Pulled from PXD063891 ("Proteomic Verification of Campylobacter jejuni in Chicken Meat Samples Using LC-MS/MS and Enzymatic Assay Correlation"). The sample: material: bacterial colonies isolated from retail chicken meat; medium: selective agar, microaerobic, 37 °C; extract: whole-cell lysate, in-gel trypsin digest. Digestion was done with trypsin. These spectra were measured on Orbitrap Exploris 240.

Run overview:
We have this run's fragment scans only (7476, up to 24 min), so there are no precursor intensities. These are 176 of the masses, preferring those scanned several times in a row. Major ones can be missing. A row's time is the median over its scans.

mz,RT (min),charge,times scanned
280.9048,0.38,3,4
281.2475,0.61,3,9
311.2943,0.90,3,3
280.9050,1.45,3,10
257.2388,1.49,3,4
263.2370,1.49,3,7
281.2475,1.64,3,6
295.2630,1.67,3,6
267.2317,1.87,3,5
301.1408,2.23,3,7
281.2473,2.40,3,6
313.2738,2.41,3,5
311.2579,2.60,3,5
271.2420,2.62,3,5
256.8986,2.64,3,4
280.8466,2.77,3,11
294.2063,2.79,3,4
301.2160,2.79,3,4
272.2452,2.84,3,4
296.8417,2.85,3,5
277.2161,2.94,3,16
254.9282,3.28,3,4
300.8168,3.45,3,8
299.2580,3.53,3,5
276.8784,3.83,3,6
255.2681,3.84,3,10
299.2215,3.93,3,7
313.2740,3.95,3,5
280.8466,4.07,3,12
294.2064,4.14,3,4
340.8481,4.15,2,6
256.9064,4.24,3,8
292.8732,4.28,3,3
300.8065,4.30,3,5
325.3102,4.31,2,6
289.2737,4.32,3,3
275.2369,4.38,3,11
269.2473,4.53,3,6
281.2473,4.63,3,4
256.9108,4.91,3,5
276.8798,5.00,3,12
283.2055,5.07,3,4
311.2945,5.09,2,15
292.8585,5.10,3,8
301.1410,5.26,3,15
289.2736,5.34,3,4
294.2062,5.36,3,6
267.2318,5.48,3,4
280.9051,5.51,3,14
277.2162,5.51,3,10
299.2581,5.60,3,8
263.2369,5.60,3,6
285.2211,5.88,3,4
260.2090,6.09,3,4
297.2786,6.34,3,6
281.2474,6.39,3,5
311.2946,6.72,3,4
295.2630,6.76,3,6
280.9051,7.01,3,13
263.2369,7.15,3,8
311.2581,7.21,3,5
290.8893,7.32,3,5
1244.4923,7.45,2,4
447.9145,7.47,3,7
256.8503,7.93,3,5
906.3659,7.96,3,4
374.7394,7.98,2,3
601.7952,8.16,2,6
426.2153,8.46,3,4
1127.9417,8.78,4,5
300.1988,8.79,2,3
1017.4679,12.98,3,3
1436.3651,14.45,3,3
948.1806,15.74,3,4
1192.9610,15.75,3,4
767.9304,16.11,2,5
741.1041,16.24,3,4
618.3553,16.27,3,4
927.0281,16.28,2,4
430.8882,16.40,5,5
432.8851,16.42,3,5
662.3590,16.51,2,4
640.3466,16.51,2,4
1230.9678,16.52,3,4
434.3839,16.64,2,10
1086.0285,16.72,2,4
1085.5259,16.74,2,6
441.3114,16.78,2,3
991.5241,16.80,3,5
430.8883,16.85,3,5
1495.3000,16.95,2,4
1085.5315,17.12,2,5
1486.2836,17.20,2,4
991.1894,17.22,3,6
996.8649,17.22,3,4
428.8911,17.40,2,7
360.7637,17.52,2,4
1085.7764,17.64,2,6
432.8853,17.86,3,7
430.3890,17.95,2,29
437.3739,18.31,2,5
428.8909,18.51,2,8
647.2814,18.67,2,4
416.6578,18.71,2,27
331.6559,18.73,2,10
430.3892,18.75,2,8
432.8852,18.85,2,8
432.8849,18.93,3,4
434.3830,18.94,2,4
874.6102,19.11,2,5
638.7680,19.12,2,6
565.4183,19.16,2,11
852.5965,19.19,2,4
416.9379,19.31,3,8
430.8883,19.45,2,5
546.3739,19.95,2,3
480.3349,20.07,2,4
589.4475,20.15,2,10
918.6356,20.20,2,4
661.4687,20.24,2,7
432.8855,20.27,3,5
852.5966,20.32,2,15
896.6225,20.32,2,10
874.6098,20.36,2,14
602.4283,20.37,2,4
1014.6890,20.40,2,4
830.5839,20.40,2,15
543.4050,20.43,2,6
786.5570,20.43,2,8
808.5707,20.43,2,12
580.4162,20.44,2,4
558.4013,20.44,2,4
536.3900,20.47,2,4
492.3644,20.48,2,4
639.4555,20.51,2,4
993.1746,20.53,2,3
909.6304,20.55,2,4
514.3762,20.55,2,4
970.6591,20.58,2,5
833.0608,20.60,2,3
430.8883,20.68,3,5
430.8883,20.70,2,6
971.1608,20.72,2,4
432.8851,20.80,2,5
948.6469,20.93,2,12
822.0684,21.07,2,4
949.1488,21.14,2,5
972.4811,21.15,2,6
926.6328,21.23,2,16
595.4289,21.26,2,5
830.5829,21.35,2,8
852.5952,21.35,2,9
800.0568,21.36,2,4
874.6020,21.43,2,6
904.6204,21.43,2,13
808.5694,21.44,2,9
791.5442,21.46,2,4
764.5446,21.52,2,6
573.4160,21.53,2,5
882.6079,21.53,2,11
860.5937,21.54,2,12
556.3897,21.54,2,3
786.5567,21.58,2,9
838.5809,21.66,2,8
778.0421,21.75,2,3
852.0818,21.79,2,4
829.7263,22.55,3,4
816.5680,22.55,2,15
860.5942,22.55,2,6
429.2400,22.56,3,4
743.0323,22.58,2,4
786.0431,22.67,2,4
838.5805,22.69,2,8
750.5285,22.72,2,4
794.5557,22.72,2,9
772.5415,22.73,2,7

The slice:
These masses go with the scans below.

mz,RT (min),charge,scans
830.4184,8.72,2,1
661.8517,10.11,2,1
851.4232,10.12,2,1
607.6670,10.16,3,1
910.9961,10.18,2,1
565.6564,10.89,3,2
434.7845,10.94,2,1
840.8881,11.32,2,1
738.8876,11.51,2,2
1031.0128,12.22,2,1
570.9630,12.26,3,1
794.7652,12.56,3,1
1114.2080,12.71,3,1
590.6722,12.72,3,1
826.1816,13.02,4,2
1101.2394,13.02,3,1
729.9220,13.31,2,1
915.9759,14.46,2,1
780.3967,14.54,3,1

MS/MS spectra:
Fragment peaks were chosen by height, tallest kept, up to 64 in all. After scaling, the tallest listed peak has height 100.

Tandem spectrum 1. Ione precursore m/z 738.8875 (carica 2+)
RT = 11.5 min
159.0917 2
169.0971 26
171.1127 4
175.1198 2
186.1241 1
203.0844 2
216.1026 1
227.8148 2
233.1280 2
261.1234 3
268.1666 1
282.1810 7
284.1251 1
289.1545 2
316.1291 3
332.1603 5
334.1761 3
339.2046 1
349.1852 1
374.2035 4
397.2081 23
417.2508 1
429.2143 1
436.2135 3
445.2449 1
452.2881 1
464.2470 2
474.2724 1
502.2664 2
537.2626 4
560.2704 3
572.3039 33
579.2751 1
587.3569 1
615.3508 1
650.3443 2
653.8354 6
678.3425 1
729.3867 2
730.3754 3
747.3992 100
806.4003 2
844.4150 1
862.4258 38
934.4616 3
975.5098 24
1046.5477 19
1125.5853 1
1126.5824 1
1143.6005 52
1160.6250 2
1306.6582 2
Fragment assignments: y1+ 175.1198; y3+ 349.1852; y4+ 436.2135; y5+ 537.2626; y6+ 650.3443; y7+ 747.3992; y7++ 374.2035; y8+ 862.4258; y9+ 975.5098; y10+ 1046.5477; y11+ 1143.6005; y11++ 572.3039; y12+ 1306.6582; y12++ 653.8354; b2+ 171.1127; b3+ 334.1761; b5+ 502.2664; b6+ 615.3508; b7+ 730.3754; y3-NH3+ 332.1603; y7-H2O+ 729.3867; y8-H2O+ 844.4150; y11-H2O+ 1125.5853; y11-NH3+ 1126.5824; a5+ 474.2724; a6+ 587.3569; internal PA 169.0971; internal YP-CO 233.1280; internal YP 261.1234; internal PAI 282.1810; internal PAID 397.2081; internal LYPA 445.2449
Hits: {"GLYPAIDPLTSSSR": "confident, 99%"}

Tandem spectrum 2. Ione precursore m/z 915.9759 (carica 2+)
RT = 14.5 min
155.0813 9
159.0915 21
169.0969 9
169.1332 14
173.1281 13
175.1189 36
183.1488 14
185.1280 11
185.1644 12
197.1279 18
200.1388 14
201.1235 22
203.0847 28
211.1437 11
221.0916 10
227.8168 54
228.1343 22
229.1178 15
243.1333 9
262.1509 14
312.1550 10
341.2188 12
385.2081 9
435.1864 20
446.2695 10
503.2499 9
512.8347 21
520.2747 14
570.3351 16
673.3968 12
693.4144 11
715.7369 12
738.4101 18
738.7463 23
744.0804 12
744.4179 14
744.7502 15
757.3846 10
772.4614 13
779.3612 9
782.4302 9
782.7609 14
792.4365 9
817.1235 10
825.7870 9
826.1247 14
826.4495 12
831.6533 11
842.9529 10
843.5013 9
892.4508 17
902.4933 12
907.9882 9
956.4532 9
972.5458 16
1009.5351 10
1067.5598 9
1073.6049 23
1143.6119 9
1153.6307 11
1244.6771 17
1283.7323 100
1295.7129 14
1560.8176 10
Fragment assignments: y1+ 175.1189; y4+ 446.2695; y8+ 902.4933; y11+ 1244.6771
Hits: {"GDETLATQLVDEIITGR": "fairly confident, 90%"}

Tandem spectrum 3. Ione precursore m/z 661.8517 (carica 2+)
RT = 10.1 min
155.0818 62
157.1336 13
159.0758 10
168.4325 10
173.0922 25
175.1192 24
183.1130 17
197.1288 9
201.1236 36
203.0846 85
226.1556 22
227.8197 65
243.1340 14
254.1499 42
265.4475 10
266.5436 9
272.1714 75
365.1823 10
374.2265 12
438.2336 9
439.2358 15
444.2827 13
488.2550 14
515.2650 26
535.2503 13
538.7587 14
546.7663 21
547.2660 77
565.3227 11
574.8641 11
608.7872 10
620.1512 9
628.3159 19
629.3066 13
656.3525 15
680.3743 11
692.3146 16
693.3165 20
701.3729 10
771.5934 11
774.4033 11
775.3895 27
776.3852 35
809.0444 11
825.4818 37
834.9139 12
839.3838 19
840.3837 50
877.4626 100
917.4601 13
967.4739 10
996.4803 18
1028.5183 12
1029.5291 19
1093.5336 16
Fragment assignments: y1+ 175.1192; y2+ 272.1714; y6+ 680.3743; b2+ 243.1340
Hits: {"ELIESAPVPDPR": "fairly confident, 90%"}

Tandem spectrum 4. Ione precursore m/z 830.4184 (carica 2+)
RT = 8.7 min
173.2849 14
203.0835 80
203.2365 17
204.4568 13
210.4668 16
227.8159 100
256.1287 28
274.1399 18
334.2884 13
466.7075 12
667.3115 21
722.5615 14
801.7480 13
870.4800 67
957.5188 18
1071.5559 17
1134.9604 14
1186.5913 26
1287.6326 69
Fragment assignments: y9+ 870.4800; y10+ 957.5188; y11+ 1071.5559; y12+ 1186.5913; y13+ 1287.6326; b3+ 274.1399; b3-H2O+ 256.1287
Hits: {"TATVTDNSPAQGTALGR": "fairly confident, 90%"}

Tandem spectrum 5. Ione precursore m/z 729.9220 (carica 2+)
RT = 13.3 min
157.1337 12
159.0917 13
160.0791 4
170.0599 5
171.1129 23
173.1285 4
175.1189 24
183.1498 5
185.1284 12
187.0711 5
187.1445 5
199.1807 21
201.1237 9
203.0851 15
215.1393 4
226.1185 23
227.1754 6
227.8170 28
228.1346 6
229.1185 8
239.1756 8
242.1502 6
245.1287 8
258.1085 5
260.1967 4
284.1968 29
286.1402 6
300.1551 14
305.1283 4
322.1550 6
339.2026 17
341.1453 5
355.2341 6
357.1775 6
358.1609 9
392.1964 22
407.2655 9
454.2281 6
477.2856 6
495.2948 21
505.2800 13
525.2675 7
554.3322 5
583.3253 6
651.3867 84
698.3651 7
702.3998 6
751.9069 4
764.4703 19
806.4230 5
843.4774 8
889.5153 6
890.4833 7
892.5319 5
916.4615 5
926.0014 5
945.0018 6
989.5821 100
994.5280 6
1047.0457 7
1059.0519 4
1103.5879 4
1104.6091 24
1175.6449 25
Fragment assignments: y2+ 260.1967; y3+ 407.2655; y4+ 554.3322; y5+ 651.3867; y6+ 764.4703; y7+ 892.5319; y8+ 989.5821; y8++ 495.2948; y9+ 1104.6091; y10+ 1175.6449; b2+ 171.1129; b3+ 284.1968; b4+ 355.2341; internal IA-CO 157.1337; internal IA 185.1284; internal AD 187.0711; internal LI-CO 199.1807; internal PQ 226.1185; internal LI 227.1754; internal QL 242.1502; internal PF 245.1287; internal IAD 300.1551; internal PQL 339.2026; internal DPQ 341.1453; internal PFF 392.1964; internal DPQL 454.2281; internal LPFF 505.2800; internal PQLPF 583.3253
Hits: {"GLIADPQLPFFIK": "confident, 99%"}

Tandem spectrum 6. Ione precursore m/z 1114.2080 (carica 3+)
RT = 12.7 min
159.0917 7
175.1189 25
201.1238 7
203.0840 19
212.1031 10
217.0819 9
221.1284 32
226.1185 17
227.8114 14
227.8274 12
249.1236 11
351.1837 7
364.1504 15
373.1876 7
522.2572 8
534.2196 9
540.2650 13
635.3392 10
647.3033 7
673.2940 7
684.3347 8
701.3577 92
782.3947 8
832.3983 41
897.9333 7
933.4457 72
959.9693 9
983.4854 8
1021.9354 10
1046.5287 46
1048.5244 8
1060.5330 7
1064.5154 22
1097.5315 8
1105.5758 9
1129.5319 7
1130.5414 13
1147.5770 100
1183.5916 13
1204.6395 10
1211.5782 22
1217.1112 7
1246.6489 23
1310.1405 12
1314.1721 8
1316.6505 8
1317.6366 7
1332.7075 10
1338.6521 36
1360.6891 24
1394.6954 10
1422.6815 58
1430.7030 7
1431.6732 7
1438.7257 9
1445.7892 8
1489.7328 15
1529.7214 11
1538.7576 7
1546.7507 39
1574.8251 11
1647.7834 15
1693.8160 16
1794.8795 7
Fragment assignments: y1+ 175.1189; y6+ 701.3577; y6++ 351.1837; y7+ 832.3983; y8+ 933.4457; y9+ 1046.5287; y10+ 1147.5770; y11+ 1246.6489; y12+ 1360.6891; y13+ 1489.7328; y14+ 1546.7507; y15+ 1693.8160; y17++ 959.9693; y21++ 1217.1112; y22++ 1310.1405; y23++ 1338.6521; b2+ 249.1236; b3+ 364.1504; b9+ 1064.5154; b10+ 1211.5782; b12+ 1422.6815; b14+ 1647.7834; b15++ 897.9333; y6-NH3+ 684.3347; y10-NH3+ 1130.5414; y14-NH3+ 1529.7214; b5-H2O+ 534.2196; b6-H2O+ 647.3033; a2+ 221.1284; a10+ 1183.5916; internal SI 201.1238; internal PN 212.1031; internal DT 217.0819; internal PQ 226.1185; internal PQF 373.1876; internal PQFGEN 673.2940; W immonium 159.0917
Hits: {"TFDTSIGWRFPNPQFGENVTLTMPQTAER": "confident, 99%"}

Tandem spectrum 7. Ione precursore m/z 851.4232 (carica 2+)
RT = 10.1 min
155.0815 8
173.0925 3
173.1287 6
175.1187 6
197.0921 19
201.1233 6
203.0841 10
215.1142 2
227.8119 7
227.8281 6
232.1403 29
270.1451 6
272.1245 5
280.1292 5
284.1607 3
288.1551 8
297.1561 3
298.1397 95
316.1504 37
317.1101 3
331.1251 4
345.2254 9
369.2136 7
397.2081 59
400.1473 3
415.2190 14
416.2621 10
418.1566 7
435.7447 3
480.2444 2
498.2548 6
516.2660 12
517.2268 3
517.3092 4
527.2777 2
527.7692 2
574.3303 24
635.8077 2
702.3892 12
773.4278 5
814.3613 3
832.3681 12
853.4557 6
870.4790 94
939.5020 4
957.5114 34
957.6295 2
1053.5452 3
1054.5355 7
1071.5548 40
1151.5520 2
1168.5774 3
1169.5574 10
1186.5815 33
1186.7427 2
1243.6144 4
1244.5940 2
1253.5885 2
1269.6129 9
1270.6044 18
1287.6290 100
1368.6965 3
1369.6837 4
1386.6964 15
Against scan 4, the neutral mass is about 42.01 Da heavier. Recurring here: that scan's y9+, y10+, y11+, y12+ and y13+. Moved by the same mass: scan 4's b3+ to 316.1504.
Fragment assignments: y1+ 175.1187; y2+ 232.1403; y3+ 345.2254; y4+ 416.2621; y5+ 517.3092; y6+ 574.3303; y7+ 702.3892; y8+ 773.4278; y9+ 870.4790; y9++ 435.7447; y10+ 957.5114; y11+ 1071.5548; y12+ 1186.5815; y13+ 1287.6290; y14+ 1386.6964; b3+ 316.1504; b4+ 415.2190; b5+ 516.2660; b8+ 832.3681; y2-NH3+ 215.1142; y9-NH3+ 853.4557; y10-H2O+ 939.5020; y11-H2O+ 1053.5452; y11-NH3+ 1054.5355; y11-H2O++ 527.2777; y11-NH3++ 527.7692; y12-H2O+ 1168.5774; y12-NH3+ 1169.5574; y13-H2O+ 1269.6129; y13-NH3+ 1270.6044; y13-NH3++ 635.8077; y14-H2O+ 1368.6965; b2-H2O+ 197.0921; b3-H2O+ 298.1397; b4-H2O+ 397.2081; b5-H2O+ 498.2548; b8-H2O+ 814.3613; a3+ 288.1551; internal AT-H2O 155.0815; internal AT 173.0925; internal TV-CO 173.1287; internal TV 201.1233; internal PAQ 297.1561; internal DNS 317.1101; internal TDN 331.1251; internal TDNS 418.1566
Hits: {"(ac)-TATVTDNSPAQGTALGR": "confident, 99%"}

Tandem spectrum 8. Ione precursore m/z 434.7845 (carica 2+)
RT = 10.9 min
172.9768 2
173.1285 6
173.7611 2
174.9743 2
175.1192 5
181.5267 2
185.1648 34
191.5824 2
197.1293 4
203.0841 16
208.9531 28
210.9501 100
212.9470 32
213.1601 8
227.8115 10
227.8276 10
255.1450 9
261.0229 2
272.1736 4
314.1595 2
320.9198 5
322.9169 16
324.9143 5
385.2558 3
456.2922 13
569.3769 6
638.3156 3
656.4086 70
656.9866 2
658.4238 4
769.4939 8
Fragment assignments: y1+ 175.1192; y2+ 272.1736; y3+ 385.2558; y4+ 456.2922; y5+ 569.3769; y6+ 656.4086; y7+ 769.4939; b2+ 213.1601; y2-NH3+ 255.1450; a2+ 185.1648
Hits: {"VISLALPR": "confident, 99%"}

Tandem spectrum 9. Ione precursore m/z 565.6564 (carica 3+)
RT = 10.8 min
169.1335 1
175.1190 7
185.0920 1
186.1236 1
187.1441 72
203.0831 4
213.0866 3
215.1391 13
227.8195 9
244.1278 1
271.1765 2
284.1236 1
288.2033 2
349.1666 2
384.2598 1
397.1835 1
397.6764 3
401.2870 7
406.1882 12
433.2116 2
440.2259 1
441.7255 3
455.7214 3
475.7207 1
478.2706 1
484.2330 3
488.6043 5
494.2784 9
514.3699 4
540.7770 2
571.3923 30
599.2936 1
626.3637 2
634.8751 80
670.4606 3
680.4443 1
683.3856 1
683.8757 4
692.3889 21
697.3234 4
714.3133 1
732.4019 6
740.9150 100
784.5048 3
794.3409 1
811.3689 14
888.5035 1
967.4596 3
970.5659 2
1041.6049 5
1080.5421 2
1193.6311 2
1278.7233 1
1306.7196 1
Fragment assignments: y1+ 175.1190; y2+ 288.2033; y3+ 401.2870; y4+ 514.3699; y5+ 571.3923; y6+ 670.4606; y7+ 784.5048; y9+ 970.5659; y10+ 1041.6049; y12++ 634.8751; y13++ 692.3889; y14++ 740.9150; y14+++ 494.2784; b2+ 215.1391; y2-NH3+ 271.1765; y3-NH3+ 384.2598; y12-NH3++ 626.3637; y13-H2O++ 683.3856; y13-NH3++ 683.8757; y14-NH3++ 732.4019; a2+ 187.1441; internal PD-CO 185.0920; internal PD 213.0866; internal PDA 284.1236; internal PDAR 440.2259
Hits: {"TLPDARAGENVGLLLR": "confident, 99%"}

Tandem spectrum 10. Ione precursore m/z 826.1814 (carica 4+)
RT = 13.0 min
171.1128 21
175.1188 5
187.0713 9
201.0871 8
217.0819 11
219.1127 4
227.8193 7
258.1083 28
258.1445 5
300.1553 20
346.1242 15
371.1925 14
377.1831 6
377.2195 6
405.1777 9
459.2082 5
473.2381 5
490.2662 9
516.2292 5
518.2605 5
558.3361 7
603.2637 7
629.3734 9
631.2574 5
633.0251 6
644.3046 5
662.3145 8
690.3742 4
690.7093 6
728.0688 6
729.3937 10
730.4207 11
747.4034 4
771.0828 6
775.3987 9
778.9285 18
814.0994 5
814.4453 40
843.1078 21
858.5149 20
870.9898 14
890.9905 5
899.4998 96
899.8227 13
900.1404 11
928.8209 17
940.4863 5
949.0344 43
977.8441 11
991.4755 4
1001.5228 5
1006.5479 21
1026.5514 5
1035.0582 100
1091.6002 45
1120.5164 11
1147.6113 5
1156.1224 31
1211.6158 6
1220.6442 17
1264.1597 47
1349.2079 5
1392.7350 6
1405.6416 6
Fragment assignments: y1+ 175.1188; y5+ 558.3361; y6+ 629.3734; y7+ 730.4207; y8+ 858.5149; y13++ 729.3937; y14++ 778.9285; y15++ 814.4453; y16++ 870.9898; y17++ 899.4998; y18++ 949.0344; y18+++ 633.0251; y19++ 1006.5479; y20++ 1035.0582; y20+++ 690.3742; y21++ 1091.6002; y21+++ 728.0688; y22++ 1156.1224; y22+++ 771.0828; y23++ 1220.6442; y23+++ 814.0994; y24++ 1264.1597; y24+++ 843.1078; y26++ 1349.2079; y27++ 1392.7350; y27+++ 928.8209; y28+++ 977.8441; y29+++ 1001.5228; b2+ 171.1128; b3+ 300.1553; b4+ 371.1925; b5+ 518.2605; b7+ 662.3145; b8+ 775.3987; b10+ 991.4755; b11+ 1120.5164; b14+ 1405.6416; y17-NH3++ 890.9905; y20-NH3++ 1026.5514; y22-NH3++ 1147.6113; b7-H2O+ 644.3046; a5+ 490.2662; a8+ 747.4034; internal GE 187.0713; internal EA 201.0871; internal SE 217.0819; internal AF 219.1127; internal GEA 258.1083; internal SGI 258.1445; internal SEE 346.1242; internal GEAF 405.1777; internal ISEE 459.2082; y20+++ isotope 690.7093
Hits: {"IGEAFSGISEELGDVGLAVQRAEDKTAALQAR": "confident, 99%"}

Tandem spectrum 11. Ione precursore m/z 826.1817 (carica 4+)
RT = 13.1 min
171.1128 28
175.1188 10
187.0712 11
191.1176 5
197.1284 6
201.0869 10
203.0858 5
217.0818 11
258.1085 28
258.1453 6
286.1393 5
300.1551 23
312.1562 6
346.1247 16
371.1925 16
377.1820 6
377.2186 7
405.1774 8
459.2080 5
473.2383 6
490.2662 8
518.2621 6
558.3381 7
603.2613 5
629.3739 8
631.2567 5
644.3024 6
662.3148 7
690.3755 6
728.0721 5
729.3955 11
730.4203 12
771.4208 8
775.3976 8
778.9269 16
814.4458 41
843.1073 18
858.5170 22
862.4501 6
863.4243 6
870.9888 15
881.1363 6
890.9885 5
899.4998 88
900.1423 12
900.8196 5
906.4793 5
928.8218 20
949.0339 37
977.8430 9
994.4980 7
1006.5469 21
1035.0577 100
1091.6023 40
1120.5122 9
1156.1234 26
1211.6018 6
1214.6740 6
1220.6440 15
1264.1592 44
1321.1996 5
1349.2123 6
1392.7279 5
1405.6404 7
Same precursor as scan 10 and at about the same time. Recurring here: scan 10's y22++, y23++, y24++, y24+++, y26++, y27++, y27+++ and y28+++.
Fragment assignments: y1+ 175.1188; y5+ 558.3381; y6+ 629.3739; y7+ 730.4203; y8+ 858.5170; y13++ 729.3955; y14++ 778.9269; y15++ 814.4458; y16++ 870.9888; y17++ 899.4998; y18++ 949.0339; y19++ 1006.5469; y20++ 1035.0577; y20+++ 690.3755; y21++ 1091.6023; y21+++ 728.0721; y22++ 1156.1234; y23++ 1220.6440; y24++ 1264.1592; y24+++ 843.1073; y26++ 1349.2123; y27++ 1392.7279; y27+++ 928.8218; y28+++ 977.8430; b2+ 171.1128; b3+ 300.1551; b4+ 371.1925; b5+ 518.2621; b7+ 662.3148; b8+ 775.3976; b11+ 1120.5122; b14+ 1405.6404; y17-NH3++ 890.9885; b7-H2O+ 644.3024; a5+ 490.2662; internal GE 187.0712; internal EA 201.0869; internal SE 217.0818; internal GEA 258.1085; internal SGI 258.1453; internal LGD 286.1393; internal SEE 346.1247; internal GEAF 405.1774; internal ISEE 459.2080
Hits: {"IGEAFSGISEELGDVGLAVQRAEDKTAALQAR": "confident, 99%"}

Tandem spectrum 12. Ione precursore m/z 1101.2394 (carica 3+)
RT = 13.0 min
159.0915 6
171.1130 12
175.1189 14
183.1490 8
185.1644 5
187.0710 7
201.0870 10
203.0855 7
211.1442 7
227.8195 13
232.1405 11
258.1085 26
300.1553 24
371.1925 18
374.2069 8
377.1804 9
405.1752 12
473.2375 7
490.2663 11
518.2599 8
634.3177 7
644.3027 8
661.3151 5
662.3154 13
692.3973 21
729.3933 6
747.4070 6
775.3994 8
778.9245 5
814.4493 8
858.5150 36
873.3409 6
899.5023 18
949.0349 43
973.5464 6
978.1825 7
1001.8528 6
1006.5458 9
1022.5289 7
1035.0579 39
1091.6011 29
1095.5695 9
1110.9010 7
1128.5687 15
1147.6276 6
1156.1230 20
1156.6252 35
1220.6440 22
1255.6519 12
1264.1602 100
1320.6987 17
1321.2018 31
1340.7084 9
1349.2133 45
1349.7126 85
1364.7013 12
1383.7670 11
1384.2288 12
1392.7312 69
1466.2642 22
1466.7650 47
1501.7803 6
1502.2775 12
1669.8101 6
The same neutral mass as scan 10, at another charge and at about the same time. Shared peaks include that scan's y19++, y20++, y21++, y22++, y23++, y24++, y26++ and y27++.
Fragment assignments: y1+ 175.1189; y8+ 858.5150; y9+ 973.5464; y13++ 729.3933; y14++ 778.9245; y15++ 814.4493; y17++ 899.5023; y18++ 949.0349; y19++ 1006.5458; y20++ 1035.0579; y21++ 1091.6011; y22++ 1156.1230; y23++ 1220.6440; y24++ 1264.1602; y25++ 1320.6987; y26++ 1349.2133; y27++ 1392.7312; y28++ 1466.2642; y29++ 1501.7803; b2+ 171.1130; b3+ 300.1553; b4+ 371.1925; b5+ 518.2599; b7+ 662.3154; b8+ 775.3994; y24-NH3++ 1255.6519; y26-NH3++ 1340.7084; b7-H2O+ 644.3027; a5+ 490.2663; a7+ 634.3177; a8+ 747.4070; p-NH3+++ 1095.5695; internal GE 187.0710; internal EA 201.0870; internal GEA 258.1085; internal GEAF 405.1752; y22++ isotope 1156.6252; y25++ isotope 1321.2018; y26++ isotope 1349.7126; y28++ isotope 1466.7650; y29++ isotope 1502.2775
Hits: {"IGEAFSGISEELGDVGLAVQRAEDKTAALQAR": "confident, 99%"}

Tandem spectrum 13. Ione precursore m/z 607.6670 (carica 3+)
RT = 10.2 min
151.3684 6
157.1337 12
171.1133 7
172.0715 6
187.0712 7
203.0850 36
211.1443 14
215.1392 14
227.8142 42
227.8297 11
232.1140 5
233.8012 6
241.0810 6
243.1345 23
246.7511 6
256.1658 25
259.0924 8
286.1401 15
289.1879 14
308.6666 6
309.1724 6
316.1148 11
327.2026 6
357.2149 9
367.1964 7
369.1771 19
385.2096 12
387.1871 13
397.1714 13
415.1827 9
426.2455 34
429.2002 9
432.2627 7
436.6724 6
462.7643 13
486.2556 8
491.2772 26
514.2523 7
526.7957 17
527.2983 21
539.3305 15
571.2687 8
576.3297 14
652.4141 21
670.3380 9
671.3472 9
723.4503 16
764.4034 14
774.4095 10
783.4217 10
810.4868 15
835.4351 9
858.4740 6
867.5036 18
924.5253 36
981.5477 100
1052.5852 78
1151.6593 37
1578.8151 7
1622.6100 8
Fragment assignments: y3+ 289.1879; y4+ 426.2455; y5+ 539.3305; y6+ 652.4141; y7+ 723.4503; y8+ 810.4868; y9+ 867.5036; y10+ 924.5253; y10++ 462.7643; y11+ 981.5477; y11++ 491.2772; y12+ 1052.5852; y12++ 526.7957; y13+ 1151.6593; y13++ 576.3297; y17++ 783.4217; b3+ 256.1658; b4+ 385.2096; b5+ 514.2523; b6+ 571.2687; b7+ 670.3380; y17-H2O++ 774.4095; b4-H2O+ 367.1964; a4+ 357.2149; a5+ 486.2556; internal VA 171.1133; internal GGG 172.0715; internal EG 187.0712; internal IE-CO 215.1392; internal EE-H2O 241.0810; internal IE 243.1345; internal EE 259.0924; internal EGV 286.1401; internal EEG 316.1148; internal GVVA 327.2026; internal EEGV 415.1827; internal IEEG 429.2002; y12++ isotope 527.2983
Hits: {"AAIEEGVVAGGGSALIHAAK": "confident, 99%"}

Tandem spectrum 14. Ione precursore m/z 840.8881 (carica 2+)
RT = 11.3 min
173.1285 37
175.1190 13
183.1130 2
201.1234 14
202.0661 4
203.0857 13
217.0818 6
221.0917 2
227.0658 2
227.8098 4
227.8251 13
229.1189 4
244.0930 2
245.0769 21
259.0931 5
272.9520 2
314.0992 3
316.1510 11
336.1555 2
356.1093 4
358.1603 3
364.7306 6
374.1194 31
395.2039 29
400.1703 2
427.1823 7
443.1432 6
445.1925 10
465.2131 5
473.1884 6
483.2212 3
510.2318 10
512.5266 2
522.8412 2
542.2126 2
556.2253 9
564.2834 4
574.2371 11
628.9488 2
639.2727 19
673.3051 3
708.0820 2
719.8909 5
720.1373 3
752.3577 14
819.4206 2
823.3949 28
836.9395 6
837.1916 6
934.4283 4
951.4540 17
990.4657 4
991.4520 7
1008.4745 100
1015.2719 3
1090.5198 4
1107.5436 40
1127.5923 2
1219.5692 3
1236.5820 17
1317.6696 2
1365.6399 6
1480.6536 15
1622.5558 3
Fragment assignments: y1+ 175.1190; y3+ 395.2039; y4+ 510.2318; y5+ 639.2727; y6+ 752.3577; y7+ 823.3949; y8+ 951.4540; y9+ 1008.4745; y10+ 1107.5436; y11+ 1236.5820; y12+ 1365.6399; y13+ 1480.6536; b2+ 201.1234; b3+ 316.1510; b4+ 445.1925; b5+ 574.2371; b6+ 673.3051; y8-NH3+ 934.4283; y9-H2O+ 990.4657; y9-NH3+ 991.4520; y10-NH3+ 1090.5198; y11-NH3+ 1219.5692; b2-H2O+ 183.1130; b4-H2O+ 427.1823; b5-H2O+ 556.2253; a2+ 173.1285; internal DE-CO 217.0818; internal GY 221.0917; internal DE-H2O 227.0658; internal ID 229.1189; internal DE 245.0769; internal EE 259.0931; internal DEE-H2O 356.1093; internal IDE 358.1603; internal DEE 374.1194; internal DEEV 473.1884
Hits: {"SIDEEVGQAIEDGYR": "confident, 99%"}

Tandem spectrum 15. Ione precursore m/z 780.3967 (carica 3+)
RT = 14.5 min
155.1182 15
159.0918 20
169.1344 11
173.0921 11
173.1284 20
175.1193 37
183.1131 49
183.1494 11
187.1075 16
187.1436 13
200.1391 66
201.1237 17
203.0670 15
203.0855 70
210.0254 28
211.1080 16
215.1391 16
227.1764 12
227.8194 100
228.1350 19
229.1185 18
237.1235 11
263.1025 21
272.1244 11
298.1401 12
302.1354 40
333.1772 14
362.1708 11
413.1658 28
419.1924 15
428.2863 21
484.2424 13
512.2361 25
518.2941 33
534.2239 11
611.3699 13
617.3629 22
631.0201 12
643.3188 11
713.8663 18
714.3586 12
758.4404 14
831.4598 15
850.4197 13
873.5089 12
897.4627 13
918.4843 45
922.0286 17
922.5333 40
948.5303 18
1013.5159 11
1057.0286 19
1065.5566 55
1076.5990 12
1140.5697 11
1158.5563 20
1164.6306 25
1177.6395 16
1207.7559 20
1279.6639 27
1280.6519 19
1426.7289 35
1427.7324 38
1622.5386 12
Fragment assignments: y3+ 333.1772; y5+ 518.2941; y6+ 617.3629; y8+ 831.4598; y9+ 918.4843; y10+ 1065.5566; y11+ 1164.6306; y12+ 1279.6639; y13+ 1426.7289; y13++ 713.8663; b2+ 228.1350; b2-NH3+ 211.1080; b3-NH3+ 298.1401; b4-NH3+ 413.1658; b5-NH3+ 512.2361; a2+ 200.1391; internal DGV 272.1244; internal VSD 302.1354; internal VFD 362.1708; internal DGVF 419.1924; y13+ isotope 1427.7324
Hits: {"QVSDVLDGVFDVFSDVVGKGEK": "fairly confident, 90%"}

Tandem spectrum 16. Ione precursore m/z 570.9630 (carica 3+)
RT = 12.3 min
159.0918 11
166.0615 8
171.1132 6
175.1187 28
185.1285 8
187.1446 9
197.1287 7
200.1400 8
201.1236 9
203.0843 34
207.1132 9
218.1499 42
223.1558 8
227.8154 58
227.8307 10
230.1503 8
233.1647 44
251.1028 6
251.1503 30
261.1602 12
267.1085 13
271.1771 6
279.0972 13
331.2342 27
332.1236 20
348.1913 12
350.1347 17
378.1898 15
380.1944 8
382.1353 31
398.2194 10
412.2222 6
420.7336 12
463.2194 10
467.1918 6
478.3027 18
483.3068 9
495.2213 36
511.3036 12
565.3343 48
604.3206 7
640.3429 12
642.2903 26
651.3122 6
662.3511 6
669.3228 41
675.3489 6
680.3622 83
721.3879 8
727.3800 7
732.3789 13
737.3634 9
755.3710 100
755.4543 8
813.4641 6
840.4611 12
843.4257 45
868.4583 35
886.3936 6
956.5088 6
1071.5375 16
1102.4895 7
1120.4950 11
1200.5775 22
Fragment assignments: y2+ 218.1499; y3+ 331.2342; y4+ 478.3027; y5+ 565.3343; y6+ 680.3622; y7+ 843.4257; y8+ 956.5088; y9+ 1071.5375; y10+ 1200.5775; y11++ 669.3228; b2+ 261.1602; b4+ 511.3036; b5+ 640.3429; b6+ 755.3710; b6++ 378.1898; b7+ 868.4583; y2-H2O+ 200.1400; y2-NH3+ 201.1236; y6-H2O+ 662.3511; b6-H2O+ 737.3634; a2+ 233.1647; a4+ 483.3068; a6+ 727.3800; a7+ 840.4611; internal LA 185.1285; internal LH-CO 223.1558; internal YD-CO 251.1028; internal LH 251.1503; internal HE 267.1085; internal YD 279.0972; internal DSF-H2O 332.1236; internal SFL 348.1913; internal DSF 350.1347; internal LHE 380.1944; internal HED 382.1353; internal FLH 398.2194; internal DSFL 463.2194; internal LHED 495.2213
Hits: {"LFLHEDIYDSFLAK": "confident, 99%"}

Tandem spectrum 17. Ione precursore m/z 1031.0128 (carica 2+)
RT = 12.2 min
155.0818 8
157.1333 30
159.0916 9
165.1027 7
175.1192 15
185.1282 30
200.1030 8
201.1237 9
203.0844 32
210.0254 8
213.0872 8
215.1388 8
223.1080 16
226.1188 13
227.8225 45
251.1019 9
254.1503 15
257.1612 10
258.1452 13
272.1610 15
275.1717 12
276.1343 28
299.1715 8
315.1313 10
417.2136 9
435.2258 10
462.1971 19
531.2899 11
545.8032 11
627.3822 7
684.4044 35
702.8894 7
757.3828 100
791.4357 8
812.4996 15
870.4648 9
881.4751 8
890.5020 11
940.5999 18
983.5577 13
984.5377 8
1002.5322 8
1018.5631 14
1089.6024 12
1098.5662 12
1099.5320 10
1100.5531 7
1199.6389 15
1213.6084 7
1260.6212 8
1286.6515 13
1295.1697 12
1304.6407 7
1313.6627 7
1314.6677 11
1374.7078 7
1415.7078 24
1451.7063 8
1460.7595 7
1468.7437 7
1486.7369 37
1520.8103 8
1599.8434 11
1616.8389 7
Fragment assignments: y1+ 175.1192; y5+ 531.2899; y7+ 757.3828; y8+ 870.4648; y9+ 983.5577; y10+ 1098.5662; y11+ 1199.6389; y12+ 1314.6677; y13+ 1415.7078; y14+ 1486.7369; y15+ 1599.8434; b2+ 276.1343; b4+ 462.1971; b12+ 1304.6407; y14-H2O+ 1468.7437; b12-H2O+ 1286.6515; internal QAD 315.1313
Hits: {"FQADIATDTDLIPEGIEGR": "confident, 99%"}

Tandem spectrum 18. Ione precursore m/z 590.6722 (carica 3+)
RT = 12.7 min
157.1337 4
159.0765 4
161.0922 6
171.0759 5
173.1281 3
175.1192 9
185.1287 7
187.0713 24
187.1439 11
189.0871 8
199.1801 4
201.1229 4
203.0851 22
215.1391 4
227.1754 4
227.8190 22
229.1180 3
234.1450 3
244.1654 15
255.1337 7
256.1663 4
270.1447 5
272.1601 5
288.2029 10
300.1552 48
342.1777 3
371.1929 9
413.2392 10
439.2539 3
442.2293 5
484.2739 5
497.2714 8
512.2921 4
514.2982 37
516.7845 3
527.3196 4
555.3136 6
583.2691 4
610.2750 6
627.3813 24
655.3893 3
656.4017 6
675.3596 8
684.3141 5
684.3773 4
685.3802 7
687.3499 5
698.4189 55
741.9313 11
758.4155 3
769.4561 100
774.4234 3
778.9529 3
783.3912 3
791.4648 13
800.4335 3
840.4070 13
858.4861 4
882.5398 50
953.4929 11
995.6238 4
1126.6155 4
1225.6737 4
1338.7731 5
Fragment assignments: y2+ 244.1654; y6+ 656.4017; y13++ 741.9313; y14++ 791.4648; b2+ 189.0871; y9-H2O++ 484.2739; b2-H2O+ 171.0759; b3-H2O+ 270.1447; a2+ 161.0922
Hits: {"STVLDRISELGLELPK": "fairly confident, 90%"}

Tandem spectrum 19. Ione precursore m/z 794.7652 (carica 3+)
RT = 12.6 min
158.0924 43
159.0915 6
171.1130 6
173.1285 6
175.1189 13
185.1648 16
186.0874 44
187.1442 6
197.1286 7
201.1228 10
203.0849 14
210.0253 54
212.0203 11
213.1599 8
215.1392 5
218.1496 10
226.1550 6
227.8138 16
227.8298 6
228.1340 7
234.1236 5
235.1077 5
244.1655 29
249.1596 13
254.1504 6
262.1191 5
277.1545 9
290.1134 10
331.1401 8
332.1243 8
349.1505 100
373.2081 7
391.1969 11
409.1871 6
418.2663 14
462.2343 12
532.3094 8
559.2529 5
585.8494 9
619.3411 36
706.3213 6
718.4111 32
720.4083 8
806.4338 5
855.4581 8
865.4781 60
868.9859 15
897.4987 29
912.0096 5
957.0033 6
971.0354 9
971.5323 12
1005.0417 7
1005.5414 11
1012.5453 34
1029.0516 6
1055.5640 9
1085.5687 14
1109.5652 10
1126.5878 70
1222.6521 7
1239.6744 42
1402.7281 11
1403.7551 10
Fragment assignments: y1+ 175.1189; y11++ 585.8494; y14++ 720.4083; y17++ 868.9859; y18++ 897.4987; y19++ 971.0354; y21++ 1085.5687; b2+ 213.1599; y1-NH3+ 158.0924; a2+ 185.1648; y19++ isotope 971.5323
Hits: {"VINDFGPLSGPDGDRILAAVVTR": "fairly confident, 90%"}

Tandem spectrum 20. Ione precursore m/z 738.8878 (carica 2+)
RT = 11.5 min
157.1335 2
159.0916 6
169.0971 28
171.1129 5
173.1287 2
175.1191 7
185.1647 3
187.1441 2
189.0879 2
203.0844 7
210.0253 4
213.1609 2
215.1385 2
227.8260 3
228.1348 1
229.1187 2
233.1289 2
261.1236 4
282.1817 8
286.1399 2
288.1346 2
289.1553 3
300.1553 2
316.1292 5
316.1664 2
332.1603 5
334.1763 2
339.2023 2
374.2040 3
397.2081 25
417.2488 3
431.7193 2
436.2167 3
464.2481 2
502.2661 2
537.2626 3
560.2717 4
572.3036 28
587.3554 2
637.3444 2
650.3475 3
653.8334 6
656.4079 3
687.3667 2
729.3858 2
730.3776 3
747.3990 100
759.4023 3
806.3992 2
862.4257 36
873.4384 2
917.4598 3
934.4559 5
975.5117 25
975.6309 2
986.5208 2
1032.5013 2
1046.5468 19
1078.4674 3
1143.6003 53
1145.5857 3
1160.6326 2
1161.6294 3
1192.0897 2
Same precursor as scan 1 and at about the same time. Recurring here: that scan's y7+, y7++, y8+, y9+, y10+, y11+, y11++ and y12++.
Fragment assignments: y1+ 175.1191; y4+ 436.2167; y5+ 537.2626; y6+ 650.3475; y7+ 747.3990; y7++ 374.2040; y8+ 862.4257; y8++ 431.7193; y9+ 975.5117; y10+ 1046.5468; y11+ 1143.6003; y11++ 572.3036; y12++ 653.8334; b2+ 171.1129; b3+ 334.1763; b5+ 502.2661; b7+ 730.3776; y3-NH3+ 332.1603; y7-H2O+ 729.3858; b3-H2O+ 316.1664; internal PA 169.0971; internal LT-CO 187.1441; internal TS 189.0879; internal LT 215.1385; internal ID 229.1187; internal YP-CO 233.1289; internal YP 261.1236; internal PAI 282.1817; internal AID 300.1553; internal PAID 397.2081
Hits: {"GLYPAIDPLTSSSR": "confident, 99%"}

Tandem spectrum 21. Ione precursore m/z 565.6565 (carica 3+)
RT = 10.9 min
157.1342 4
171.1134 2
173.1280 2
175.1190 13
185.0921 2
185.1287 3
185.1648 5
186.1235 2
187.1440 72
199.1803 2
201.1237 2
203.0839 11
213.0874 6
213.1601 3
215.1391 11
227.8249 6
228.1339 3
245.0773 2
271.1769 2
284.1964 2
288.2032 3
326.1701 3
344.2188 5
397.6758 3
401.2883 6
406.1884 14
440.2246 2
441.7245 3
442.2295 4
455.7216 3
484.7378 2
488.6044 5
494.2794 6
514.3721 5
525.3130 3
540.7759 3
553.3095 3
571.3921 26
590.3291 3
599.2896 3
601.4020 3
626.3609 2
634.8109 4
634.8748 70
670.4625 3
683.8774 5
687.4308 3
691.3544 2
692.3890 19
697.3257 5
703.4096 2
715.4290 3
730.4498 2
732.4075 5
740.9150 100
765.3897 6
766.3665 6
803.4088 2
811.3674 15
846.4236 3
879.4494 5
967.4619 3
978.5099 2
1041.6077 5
The same precursor as scan 9 and at about the same time. Recurring here: scan 9's y4+, y5+, y6+, y10+, y12++, y13++, y14++ and y14+++.
Fragment assignments: y1+ 175.1190; y2+ 288.2032; y3+ 401.2883; y4+ 514.3721; y5+ 571.3921; y6+ 670.4625; y10+ 1041.6077; y12++ 634.8748; y13++ 692.3890; y14++ 740.9150; y14+++ 494.2794; b2+ 215.1391; y2-NH3+ 271.1769; y12-NH3++ 626.3609; y13-NH3++ 683.8774; y14-NH3++ 732.4075; b8-NH3+ 765.3897; a2+ 187.1440; a3+ 284.1964; internal GL 171.1134; internal PD-CO 185.0921; internal PD 213.0874; internal LPD 326.1701; internal PDAR 440.2246
Hits: {"TLPDARAGENVGLLLR": "confident, 99%"}

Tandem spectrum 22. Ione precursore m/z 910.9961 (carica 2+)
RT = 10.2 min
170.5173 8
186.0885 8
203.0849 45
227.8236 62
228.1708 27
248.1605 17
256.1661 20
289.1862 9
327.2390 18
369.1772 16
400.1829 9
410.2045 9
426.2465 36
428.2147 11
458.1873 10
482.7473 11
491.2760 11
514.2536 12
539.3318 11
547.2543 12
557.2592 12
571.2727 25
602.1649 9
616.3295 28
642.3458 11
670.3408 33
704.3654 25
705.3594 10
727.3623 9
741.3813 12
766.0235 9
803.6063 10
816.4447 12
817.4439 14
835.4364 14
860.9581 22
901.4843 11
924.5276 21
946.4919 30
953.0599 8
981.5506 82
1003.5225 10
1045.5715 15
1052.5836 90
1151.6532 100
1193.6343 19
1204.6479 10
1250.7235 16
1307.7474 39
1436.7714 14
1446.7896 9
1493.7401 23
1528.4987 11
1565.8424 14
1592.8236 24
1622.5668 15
The same neutral mass as scan 13, in a different charge state and at about the same time. Recurring here: that scan's y3+, y4+, y5+, y10+, y11+, y11++, y12+ and y13+.
Fragment assignments: y3+ 289.1862; y4+ 426.2465; y5+ 539.3318; y10+ 924.5276; y11+ 981.5506; y11++ 491.2760; y12+ 1052.5836; y13+ 1151.6532; y14+ 1250.7235; y15+ 1307.7474; y16+ 1436.7714; y17+ 1565.8424; b3+ 256.1661; b5+ 514.2536; b6+ 571.2727; b7+ 670.3408; a3+ 228.1708; a7+ 642.3458; internal AGG 186.0885
Hits: {"AAIEEGVVAGGGSALIHAAK": "confident, 99%"}

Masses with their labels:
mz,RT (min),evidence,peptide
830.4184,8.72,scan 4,TATVTDNSPAQGTALGR
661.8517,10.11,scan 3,ELIESAPVPDPR
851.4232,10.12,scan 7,(ac)-TATVTDNSPAQGTALGR
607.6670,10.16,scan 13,AAIEEGVVAGGGSALIHAAK
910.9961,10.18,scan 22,AAIEEGVVAGGGSALIHAAK
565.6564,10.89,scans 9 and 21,TLPDARAGENVGLLLR
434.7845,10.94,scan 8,VISLALPR
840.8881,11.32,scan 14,SIDEEVGQAIEDGYR
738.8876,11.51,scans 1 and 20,GLYPAIDPLTSSSR
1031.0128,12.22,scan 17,FQADIATDTDLIPEGIEGR
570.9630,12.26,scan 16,LFLHEDIYDSFLAK
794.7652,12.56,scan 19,VINDFGPLSGPDGDRILAAVVTR
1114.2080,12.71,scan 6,TFDTSIGWRFPNPQFGENVTLTMPQTAER
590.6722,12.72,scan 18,STVLDRISELGLELPK
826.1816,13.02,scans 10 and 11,IGEAFSGISEELGDVGLAVQRAEDKTAALQAR
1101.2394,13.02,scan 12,IGEAFSGISEELGDVGLAVQRAEDKTAALQAR
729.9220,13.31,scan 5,GLIADPQLPFFIK
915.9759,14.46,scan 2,GDETLATQLVDEIITGR
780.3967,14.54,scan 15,QVSDVLDGVFDVFSDVVGKGEK